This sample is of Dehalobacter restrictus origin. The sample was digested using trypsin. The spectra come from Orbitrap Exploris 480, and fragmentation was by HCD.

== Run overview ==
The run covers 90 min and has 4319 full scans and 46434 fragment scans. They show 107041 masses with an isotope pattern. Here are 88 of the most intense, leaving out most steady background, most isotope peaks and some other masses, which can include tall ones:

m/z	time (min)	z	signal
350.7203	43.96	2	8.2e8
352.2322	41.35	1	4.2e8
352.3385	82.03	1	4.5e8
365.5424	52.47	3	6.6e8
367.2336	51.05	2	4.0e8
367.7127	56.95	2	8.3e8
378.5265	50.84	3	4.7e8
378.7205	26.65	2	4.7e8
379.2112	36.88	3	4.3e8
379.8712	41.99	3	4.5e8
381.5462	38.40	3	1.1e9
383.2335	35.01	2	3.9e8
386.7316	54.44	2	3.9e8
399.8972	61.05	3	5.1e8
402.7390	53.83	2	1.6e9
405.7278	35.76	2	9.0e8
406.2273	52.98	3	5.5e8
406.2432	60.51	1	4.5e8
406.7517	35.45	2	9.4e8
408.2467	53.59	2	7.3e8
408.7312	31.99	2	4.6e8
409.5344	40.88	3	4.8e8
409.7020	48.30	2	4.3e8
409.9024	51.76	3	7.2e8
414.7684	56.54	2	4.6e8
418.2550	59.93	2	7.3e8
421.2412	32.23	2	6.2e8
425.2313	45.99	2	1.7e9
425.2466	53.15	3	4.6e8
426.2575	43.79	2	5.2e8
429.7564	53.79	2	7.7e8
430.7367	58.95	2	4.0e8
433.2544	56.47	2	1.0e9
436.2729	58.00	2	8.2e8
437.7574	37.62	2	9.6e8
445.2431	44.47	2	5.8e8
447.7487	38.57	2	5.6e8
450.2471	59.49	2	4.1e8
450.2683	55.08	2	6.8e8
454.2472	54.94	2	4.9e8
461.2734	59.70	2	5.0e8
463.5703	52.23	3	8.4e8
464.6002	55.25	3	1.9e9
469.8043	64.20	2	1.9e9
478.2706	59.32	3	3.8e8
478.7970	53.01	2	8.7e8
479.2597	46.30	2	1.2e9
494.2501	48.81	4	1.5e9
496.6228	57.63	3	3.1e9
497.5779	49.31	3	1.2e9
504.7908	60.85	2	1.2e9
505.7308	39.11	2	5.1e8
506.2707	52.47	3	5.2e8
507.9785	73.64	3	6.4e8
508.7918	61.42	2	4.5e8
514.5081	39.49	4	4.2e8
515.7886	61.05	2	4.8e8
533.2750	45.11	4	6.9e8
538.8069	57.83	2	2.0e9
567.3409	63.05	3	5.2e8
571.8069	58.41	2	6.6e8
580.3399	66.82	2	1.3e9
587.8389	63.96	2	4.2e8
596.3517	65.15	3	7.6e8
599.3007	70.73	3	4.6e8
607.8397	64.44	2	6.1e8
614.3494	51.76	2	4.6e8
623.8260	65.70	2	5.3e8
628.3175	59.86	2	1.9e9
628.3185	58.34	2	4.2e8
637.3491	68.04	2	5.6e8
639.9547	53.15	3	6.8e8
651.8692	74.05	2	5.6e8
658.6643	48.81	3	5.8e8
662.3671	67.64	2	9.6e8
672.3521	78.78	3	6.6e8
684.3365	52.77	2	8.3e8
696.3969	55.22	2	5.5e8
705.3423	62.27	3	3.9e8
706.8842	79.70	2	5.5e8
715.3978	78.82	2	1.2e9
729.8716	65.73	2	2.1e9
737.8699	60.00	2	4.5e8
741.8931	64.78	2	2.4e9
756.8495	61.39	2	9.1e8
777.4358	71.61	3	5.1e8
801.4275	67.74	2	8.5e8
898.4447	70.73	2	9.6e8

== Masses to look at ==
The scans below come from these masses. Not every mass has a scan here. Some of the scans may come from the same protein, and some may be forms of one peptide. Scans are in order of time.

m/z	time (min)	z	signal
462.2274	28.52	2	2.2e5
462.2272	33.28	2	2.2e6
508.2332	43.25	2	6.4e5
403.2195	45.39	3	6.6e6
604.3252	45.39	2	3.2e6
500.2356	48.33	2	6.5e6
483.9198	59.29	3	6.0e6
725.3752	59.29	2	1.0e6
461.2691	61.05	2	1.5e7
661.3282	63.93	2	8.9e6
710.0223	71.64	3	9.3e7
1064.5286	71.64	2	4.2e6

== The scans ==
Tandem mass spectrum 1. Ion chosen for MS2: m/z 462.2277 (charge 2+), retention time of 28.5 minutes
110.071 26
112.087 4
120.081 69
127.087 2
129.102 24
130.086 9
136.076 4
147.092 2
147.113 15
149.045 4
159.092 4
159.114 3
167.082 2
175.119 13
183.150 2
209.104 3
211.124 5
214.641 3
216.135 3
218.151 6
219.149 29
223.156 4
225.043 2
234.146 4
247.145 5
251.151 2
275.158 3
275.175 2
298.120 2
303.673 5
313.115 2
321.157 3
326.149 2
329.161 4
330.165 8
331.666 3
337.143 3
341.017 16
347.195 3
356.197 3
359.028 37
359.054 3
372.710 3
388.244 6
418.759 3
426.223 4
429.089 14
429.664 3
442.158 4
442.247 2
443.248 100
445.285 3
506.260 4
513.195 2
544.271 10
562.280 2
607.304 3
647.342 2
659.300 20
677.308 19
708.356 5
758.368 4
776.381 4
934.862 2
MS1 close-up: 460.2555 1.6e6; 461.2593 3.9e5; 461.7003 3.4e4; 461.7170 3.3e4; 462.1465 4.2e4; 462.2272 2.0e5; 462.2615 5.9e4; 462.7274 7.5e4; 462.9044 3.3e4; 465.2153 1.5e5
Peak labels: immonium F (120.081) | y1-H2O (129.102) | y1-NH3 (130.086) | y1 (147.113) | y2 (218.151) | a2 (219.149) | b2 (247.145) | y3-NH3 (330.165) | y3 (347.195) | y5-H2O (544.271) | y5 (562.280) | y6-H2O (659.300) | y6 (677.308) | y7-H2O (758.368) | y7 (776.381)
Matches: {"FVDSQEAK": "confident"}

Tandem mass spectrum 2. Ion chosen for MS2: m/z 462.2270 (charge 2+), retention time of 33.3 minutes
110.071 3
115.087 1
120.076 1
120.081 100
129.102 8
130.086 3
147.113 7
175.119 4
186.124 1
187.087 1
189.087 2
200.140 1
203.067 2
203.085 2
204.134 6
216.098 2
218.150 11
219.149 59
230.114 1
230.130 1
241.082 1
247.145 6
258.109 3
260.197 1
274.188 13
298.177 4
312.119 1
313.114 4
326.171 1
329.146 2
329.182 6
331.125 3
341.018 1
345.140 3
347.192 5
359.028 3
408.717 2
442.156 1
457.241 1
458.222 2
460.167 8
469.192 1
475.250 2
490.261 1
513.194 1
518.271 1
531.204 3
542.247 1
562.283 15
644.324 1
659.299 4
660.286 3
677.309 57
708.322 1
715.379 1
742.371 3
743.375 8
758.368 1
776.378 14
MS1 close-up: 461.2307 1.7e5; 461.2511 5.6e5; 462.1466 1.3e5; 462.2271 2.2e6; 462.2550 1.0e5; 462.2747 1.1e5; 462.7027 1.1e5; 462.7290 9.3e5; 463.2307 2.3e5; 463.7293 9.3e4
The same precursor as scan 1, but 5 min later. Shared peaks include that scan's b2, y1, y2, y3, y5, y6 and y7.
Peak labels: immonium F (120.081) | y1-H2O (129.102) | y1-NH3 (130.086) | y1 (147.113) | y2-H2O (200.140) | internal DS (203.067) | internal SQ (216.098) | y2 (218.150) | a2 (219.149) | internal QE-CO (230.114) | b2 (247.145) | internal QE (258.109) | internal DSQ-H2O (313.114) | internal QEA (329.146) | y3-H2O (329.182) | internal DSQ (331.125) | internal SQE (345.140) | y3 (347.192) | y4-H2O (457.241) | y4-NH3 (458.222) | internal DSQE (460.167) | y4 (475.250) | y5 (562.283) | y6-H2O (659.299) | y6-NH3 (660.286) | y6 (677.309) | y7-H2O (758.368) | y7 (776.378)
Matches: {"FVDSQEAK": "confident"}

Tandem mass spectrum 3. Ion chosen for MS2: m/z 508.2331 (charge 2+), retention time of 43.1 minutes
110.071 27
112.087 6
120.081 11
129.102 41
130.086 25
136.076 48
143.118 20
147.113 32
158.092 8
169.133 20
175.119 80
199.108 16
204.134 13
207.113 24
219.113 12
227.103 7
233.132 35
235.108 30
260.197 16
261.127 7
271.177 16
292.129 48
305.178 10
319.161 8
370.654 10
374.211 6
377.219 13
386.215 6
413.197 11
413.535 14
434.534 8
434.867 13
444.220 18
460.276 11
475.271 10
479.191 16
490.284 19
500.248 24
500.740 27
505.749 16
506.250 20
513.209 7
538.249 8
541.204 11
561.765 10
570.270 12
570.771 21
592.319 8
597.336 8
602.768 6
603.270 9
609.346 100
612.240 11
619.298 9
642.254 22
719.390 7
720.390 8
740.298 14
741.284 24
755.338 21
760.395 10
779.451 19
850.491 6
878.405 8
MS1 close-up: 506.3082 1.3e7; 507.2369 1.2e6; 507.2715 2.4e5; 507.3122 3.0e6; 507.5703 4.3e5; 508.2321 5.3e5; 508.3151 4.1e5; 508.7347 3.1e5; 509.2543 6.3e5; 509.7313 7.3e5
Peak labels: y1-H2O (129.102) | y1-NH3 (130.086) | immonium Y (136.076) | y1 (147.113) | y2 (204.134) | a2 (233.132) | b2 (261.127) | y3 (319.161) | b3 (374.211) | y4 (479.191) | y5 (642.254) | y6 (755.338)
Matches: {"M(ox)IIYC(cam)DGK": "confident"}

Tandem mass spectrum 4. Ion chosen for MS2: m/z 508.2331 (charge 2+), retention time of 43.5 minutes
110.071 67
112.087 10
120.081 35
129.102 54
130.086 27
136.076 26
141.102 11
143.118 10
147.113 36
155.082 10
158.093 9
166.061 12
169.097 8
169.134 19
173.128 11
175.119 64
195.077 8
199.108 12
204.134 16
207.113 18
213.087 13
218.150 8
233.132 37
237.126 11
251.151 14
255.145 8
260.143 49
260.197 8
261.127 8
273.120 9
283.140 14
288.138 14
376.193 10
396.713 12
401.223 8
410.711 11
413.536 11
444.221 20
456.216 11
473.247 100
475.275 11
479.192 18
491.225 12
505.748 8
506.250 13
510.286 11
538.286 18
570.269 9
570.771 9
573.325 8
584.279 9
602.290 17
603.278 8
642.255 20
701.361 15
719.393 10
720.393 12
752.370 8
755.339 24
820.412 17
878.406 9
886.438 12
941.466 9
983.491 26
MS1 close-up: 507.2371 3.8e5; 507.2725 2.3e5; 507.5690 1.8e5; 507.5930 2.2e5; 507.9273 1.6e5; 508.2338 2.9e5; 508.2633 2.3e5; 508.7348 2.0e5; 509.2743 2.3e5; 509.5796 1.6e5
The same precursor as scan 3 and at about the same time. The peaks in common include that scan's b2, y1, y2, y4, y5 and y6.
Peak labels: y1-H2O (129.102) | y1-NH3 (130.086) | immonium Y (136.076) | y1 (147.113) | y2 (204.134) | a2 (233.132) | b2 (261.127) | y4 (479.192) | y5 (642.255) | y6 (755.339)
Matches: {"M(ox)IIYC(cam)DGK": "confident"}

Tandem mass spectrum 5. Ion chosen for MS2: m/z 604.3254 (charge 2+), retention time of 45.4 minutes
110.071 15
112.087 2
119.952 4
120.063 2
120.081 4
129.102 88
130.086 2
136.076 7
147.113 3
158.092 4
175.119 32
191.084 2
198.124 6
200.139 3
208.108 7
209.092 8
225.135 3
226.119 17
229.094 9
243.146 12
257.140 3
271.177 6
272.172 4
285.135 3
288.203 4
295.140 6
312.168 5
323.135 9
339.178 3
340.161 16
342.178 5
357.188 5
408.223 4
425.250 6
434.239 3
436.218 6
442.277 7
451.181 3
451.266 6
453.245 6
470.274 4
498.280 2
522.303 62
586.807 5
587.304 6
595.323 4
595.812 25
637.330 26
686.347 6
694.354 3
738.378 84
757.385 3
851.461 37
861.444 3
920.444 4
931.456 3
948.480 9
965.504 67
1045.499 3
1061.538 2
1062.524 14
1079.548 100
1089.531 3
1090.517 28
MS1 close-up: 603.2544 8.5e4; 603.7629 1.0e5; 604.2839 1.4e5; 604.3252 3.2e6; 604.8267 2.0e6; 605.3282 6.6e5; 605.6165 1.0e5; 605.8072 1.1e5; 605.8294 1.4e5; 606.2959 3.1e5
Peak labels: immonium R-NH3 (112.087) | immonium Y (136.076) | y1-NH3 (158.092) | y1 (175.119) | b2-H2O (225.135) | b2-NH3 (226.119) | internal NN (229.094) | b2 (243.146) | y2-NH3 (271.177) | y2 (288.203) | b3-H2O (339.178) | b3-NH3 (340.161) | internal NNL (342.178) | b3 (357.188) | y3-NH3 (434.239) | a4 (442.277) | internal TDAY (451.181) | y3 (451.266) | b4-NH3 (453.245) | b4 (470.274) | y4 (522.303) | precursor-H2O^2 (595.323) | precursor-NH3^2 (595.812) | y5 (637.330) | b6 (686.347) | y6 (738.378) | b7 (757.385) | y7 (851.461) | b8 (920.444) | y8-NH3 (948.480) | y8 (965.504) | y9-H2O (1061.538) | y9-NH3 (1062.524) | y9 (1079.548)
Matches: {"KNNLTDAYIR": "confident"}

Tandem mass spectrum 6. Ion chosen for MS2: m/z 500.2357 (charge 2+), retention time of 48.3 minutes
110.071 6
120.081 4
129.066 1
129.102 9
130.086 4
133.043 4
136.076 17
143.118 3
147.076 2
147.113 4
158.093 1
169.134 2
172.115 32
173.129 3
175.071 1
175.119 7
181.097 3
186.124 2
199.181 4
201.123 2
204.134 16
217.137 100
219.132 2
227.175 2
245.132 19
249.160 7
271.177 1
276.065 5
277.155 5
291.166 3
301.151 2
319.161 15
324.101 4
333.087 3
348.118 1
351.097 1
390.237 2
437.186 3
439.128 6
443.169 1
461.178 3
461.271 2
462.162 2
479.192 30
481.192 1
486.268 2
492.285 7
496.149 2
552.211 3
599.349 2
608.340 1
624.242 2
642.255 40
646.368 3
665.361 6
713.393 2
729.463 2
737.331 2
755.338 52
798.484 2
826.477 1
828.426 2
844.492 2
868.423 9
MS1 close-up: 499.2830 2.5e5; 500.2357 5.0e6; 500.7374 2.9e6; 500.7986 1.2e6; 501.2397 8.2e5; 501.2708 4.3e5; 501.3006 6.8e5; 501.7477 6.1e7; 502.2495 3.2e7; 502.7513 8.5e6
Compared with scan 3, the neutral mass is about 15.99 Da lighter. Shared peaks include that scan's y1, y2, y3, y4, y5 and y6. Shifted by that mass: that scan's b2 to 245.132.
Peak labels: y1-H2O (129.102) | y1-NH3 (130.086) | immonium C(cam) (133.043) | immonium Y (136.076) | y1 (147.113) | y2-H2O (186.124) | internal II-CO (199.181) | y2 (204.134) | a2 (217.137) | internal II (227.175) | b2 (245.132) | internal IY-CO (249.160) | internal C(cam)D (276.065) | internal IY (277.155) | y3-H2O (301.151) | y3 (319.161) | internal YC(cam) (324.101) | internal C(cam)DG (333.087) | internal IIY (390.237) | internal IYC(cam) (437.186) | internal YC(cam)D (439.128) | y4-H2O (461.178) | y4-NH3 (462.162) | y4 (479.192) | internal YC(cam)DG (496.149) | internal IYC(cam)D (552.211) | y5-H2O (624.242) | y5 (642.255) | y6-H2O (737.331) | y6 (755.338) | y7 (868.423)
Matches: {"MIIYC(cam)DGK": "confident"}
Further peaks fit a co-eluting peptide: RDTLINIR/2 at m/z 500.80, with y1 (175.119) | b4 (486.268) | b5 (599.349) | b6 (713.393) | y6 (729.463) | b7 (826.477) | y7 (844.492)

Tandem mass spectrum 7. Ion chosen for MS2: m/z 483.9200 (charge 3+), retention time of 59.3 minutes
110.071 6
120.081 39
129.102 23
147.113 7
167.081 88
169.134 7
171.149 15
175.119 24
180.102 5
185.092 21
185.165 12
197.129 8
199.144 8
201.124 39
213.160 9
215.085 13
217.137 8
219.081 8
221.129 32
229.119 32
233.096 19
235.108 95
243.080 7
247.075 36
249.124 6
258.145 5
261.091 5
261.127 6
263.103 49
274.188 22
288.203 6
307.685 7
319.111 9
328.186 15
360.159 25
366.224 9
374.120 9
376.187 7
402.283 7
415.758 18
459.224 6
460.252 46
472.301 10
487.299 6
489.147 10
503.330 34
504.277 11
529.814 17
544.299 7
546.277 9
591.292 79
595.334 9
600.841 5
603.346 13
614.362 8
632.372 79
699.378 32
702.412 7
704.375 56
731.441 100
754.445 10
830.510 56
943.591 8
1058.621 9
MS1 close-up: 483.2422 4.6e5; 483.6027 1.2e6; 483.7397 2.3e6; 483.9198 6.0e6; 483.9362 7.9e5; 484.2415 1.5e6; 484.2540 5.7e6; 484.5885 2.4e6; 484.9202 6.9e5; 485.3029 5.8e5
Peak labels: y1-H2O (129.102) | y1 (147.113) | a2 (233.096) | b2-H2O (243.080) | b2 (261.091) | y5-H2O^2 (307.685) | internal DIV (328.186) | internal MDI (360.159) | y6^2 (366.224) | b3-H2O (374.120) | y3 (402.283) | y7^2 (415.758) | internal MDIV (459.224) | y8^2 (472.301) | b4-H2O (489.147) | y4 (503.330) | y9^2 (529.814) | y10^2 (595.334) | y5-H2O (614.362) | y5 (632.372) | y6 (731.441) | y7 (830.510) | y8 (943.591) | y9 (1058.621)
Matches: {"EMMDIVVETVRK": "confident"}
Further peaks fit a co-eluting peptide: DFLMGEVR/2 at m/z 483.74, with y1 (175.119) | b2 (263.103) | y2 (274.188) | b3 (376.187) | y4 (460.252) | y5 (591.292) | y6 (704.375)

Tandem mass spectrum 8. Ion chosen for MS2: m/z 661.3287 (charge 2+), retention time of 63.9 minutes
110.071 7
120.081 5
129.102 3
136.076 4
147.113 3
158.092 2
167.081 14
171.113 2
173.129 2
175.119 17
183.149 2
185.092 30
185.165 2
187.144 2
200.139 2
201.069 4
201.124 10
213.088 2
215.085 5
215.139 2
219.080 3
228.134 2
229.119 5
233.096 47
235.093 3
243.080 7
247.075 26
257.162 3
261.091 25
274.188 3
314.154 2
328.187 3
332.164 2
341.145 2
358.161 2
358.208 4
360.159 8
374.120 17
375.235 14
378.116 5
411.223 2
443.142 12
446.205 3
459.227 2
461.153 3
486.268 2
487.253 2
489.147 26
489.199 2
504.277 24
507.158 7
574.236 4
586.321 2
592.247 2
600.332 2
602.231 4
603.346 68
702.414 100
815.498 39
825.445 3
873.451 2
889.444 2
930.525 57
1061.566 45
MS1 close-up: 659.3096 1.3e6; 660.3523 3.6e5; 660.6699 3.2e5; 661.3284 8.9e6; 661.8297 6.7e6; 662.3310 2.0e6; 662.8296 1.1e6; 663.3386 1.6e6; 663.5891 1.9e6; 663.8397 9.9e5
Compared with scan 7, the neutral mass is about 128.10 Da lighter. Shared peaks include that scan's b2. Moved by the same mass: scan 7's y3 to 274.188 (y2 here), y4 to 375.235 (y3 here), y5 to 504.277 (y4 here), y6 to 603.346 (y5 here), y7 to 702.414 (y6 here).
Peak labels: y1-NH3 (158.092) | internal TV-CO (173.129) | y1 (175.119) | internal TV (201.124) | internal MD-CO (219.080) | internal DI (229.119) | a2 (233.096) | b2-H2O (243.080) | internal MD (247.075) | y2-NH3 (257.162) | b2 (261.091) | y2 (274.188) | internal DIV (328.187) | y3-NH3 (358.208) | internal MDI (360.159) | b3-H2O (374.120) | y3 (375.235) | internal MMD (378.116) | internal MDIV (459.227) | y4-H2O (486.268) | y4-NH3 (487.253) | b4-H2O (489.147) | y4 (504.277) | b4 (507.158) | y5-NH3 (586.321) | b5-H2O (602.231) | y5 (603.346) | y6 (702.414) | y7 (815.498) | y8 (930.525) | y9 (1061.566)
Matches: {"EMMDIVVETVR": "confident"}

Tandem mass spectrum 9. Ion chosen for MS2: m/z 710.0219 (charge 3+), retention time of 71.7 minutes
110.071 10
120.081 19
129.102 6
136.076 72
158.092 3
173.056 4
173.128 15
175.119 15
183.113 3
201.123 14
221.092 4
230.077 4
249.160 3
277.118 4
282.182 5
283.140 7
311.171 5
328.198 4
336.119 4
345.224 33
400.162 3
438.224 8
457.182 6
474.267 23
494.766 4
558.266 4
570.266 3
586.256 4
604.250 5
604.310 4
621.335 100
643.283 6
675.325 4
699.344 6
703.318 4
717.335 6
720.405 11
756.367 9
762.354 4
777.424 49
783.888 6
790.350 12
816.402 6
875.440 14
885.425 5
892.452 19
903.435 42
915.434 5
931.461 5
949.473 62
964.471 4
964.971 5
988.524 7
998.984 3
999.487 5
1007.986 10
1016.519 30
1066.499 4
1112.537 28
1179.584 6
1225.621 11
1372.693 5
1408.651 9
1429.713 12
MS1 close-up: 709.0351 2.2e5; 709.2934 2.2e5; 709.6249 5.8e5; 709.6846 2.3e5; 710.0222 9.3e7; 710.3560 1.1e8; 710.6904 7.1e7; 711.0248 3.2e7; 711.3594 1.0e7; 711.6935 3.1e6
Peak labels: immonium H (110.071) | immonium F (120.081) | immonium Y (136.076) | y1-NH3 (158.092) | internal GD (173.056) | a2 (173.128) | y1 (175.119) | b2-H2O (183.113) | b2 (201.123) | internal YG (221.092) | internal GDG (230.077) | internal FE (277.118) | b3-H2O (282.182) | y5^2 (311.171) | y3-NH3 (328.198) | internal YGD (336.119) | y3 (345.224) | internal FDH (400.162) | internal FDHG (457.182) | y4 (474.267) | y5-NH3 (604.310) | y5 (621.335) | b6 (699.344) | y6 (720.405) | b7 (756.367) | y7 (777.424) | y14^2 (783.888) | a8 (875.440) | b8-H2O (885.425) | y8 (892.452) | b8 (903.435) | y9-H2O (931.461) | y9 (949.473) | y17^2 (964.471) | y17^2 iso1 (964.971) | a9 (988.524) | y18-H2O^2 (998.984) | y18-H2O^2 iso1 (999.487) | y18^2 (1007.986) | b9 (1016.519) | y10 (1112.537) | b10 (1179.584) | y11 (1225.621) | y12 (1372.693) | b13 (1408.651) | y13 (1429.713)
Matches: {"ISVFDHGFLYGDGVFEGIR": "confident"}

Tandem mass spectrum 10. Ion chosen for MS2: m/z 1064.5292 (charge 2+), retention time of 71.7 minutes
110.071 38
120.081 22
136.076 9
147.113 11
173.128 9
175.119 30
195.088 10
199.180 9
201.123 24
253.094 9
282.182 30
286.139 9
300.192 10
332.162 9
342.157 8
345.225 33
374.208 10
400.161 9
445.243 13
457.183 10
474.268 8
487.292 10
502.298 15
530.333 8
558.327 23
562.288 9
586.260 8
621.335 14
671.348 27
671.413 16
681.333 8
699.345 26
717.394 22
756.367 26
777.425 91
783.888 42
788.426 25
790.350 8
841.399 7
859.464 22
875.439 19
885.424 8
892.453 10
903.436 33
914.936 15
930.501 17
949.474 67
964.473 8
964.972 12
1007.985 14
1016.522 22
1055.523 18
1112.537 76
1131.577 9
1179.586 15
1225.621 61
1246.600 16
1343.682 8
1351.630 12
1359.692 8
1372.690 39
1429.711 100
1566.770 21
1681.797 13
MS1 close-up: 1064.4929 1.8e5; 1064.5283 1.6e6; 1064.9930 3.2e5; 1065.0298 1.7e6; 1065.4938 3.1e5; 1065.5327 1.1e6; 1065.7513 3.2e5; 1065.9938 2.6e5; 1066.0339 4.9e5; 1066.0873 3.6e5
Same neutral mass as scan 9, at another charge and at about the same time. The peaks in common include scan 9's y9, y10, y11, y12, y13, y14^2, y17^2 and y18^2.
Peak labels: immonium H (110.071) | immonium F (120.081) | immonium Y (136.076) | a2 (173.128) | y1 (175.119) | internal HG (195.088) | b2 (201.123) | internal DH (253.094) | b3-H2O (282.182) | b3 (300.192) | internal HGF (342.157) | y3 (345.225) | internal FDH (400.161) | internal FDHG (457.183) | y4 (474.268) | b5 (562.288) | y5 (621.335) | a6 (671.348) | b6-H2O (681.333) | b6 (699.345) | b7 (756.367) | y7 (777.425) | y14^2 (783.888) | y15^2 (841.399) | a8 (875.439) | b8-H2O (885.424) | y8 (892.453) | b8 (903.436) | y16^2 (914.936) | y9 (949.474) | y17^2 (964.473) | y17^2 iso1 (964.972) | y18^2 (1007.985) | b9 (1016.522) | precursor-H2O^2 (1055.523) | y10 (1112.537) | b10 (1179.586) | y11 (1225.621) | b12 (1351.630) | y12 (1372.690) | y13 (1429.711) | y14 (1566.770) | y15 (1681.797)
Matches: {"ISVFDHGFLYGDGVFEGIR": "confident"}

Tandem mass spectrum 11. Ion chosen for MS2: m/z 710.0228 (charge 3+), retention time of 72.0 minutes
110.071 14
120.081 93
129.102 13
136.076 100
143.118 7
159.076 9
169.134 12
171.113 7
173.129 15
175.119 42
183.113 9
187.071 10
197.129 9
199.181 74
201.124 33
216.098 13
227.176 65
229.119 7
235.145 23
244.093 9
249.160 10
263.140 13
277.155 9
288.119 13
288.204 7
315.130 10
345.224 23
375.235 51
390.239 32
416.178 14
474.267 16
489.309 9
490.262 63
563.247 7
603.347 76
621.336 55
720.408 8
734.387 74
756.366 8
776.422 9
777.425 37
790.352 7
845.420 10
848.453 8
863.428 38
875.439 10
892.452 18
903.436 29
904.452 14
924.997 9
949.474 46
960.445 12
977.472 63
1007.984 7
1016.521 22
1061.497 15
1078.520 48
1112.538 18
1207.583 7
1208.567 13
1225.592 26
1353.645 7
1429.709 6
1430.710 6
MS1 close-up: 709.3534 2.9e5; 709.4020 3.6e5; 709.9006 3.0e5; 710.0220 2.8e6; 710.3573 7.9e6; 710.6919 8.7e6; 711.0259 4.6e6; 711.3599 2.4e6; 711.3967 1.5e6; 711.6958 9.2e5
The same precursor as scan 9 and at about the same time. The peaks in common include that scan's y5, y6, y7, y8, y9, y10, y13 and y18^2.
Peak labels: immonium H (110.071) | immonium F (120.081) | immonium Y (136.076) | internal GI-CO (143.118) | internal EG-CO (159.076) | internal GI (171.113) | a2 (173.129) | y1 (175.119) | b2-H2O (183.113) | internal EG (187.071) | b2 (201.124) | internal LY-CO (249.160) | internal LY (277.155) | y2 (288.204) | y3 (345.224) | y4 (474.267) | y5 (621.336) | y6 (720.408) | b7 (756.366) | y7 (777.425) | a8 (875.439) | y8 (892.452) | b8 (903.436) | y9 (949.474) | b18^2 (977.472) | y18^2 (1007.984) | b9 (1016.521) | y10 (1112.538) | y13 (1429.709) | y13 iso1 (1430.710)
Matches: {"ISVFDHGFLYGDGVFEGIR": "confident"}

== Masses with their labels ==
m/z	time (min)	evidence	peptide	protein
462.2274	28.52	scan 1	FVDSQEAK	ilvE
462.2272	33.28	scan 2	FVDSQEAK	ilvE
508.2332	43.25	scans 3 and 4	M(ox)IIYC(cam)DGK	ilvE
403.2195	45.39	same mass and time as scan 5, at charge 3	KNNLTDAYIR	ilvE
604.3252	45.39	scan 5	KNNLTDAYIR	ilvE
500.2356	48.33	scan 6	MIIYC(cam)DGK	ilvE
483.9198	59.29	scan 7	EMMDIVVETVRK	ilvE
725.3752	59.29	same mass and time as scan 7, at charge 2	EMMDIVVETVRK	ilvE
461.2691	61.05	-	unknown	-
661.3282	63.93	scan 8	EMMDIVVETVR	ilvE
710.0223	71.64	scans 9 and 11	ISVFDHGFLYGDGVFEGIR	ilvE
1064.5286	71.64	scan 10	ISVFDHGFLYGDGVFEGIR	ilvE

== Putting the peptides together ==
- Scans 1, 2, 3, 4, 5, 6, 7, 8, 9, 10 and 11: 6 peptides of Branched-chain-amino-acid aminotransferase (ilvE, A0A857DHK8). These scans cover residues 1-35 and 68-88 of its 288 residues.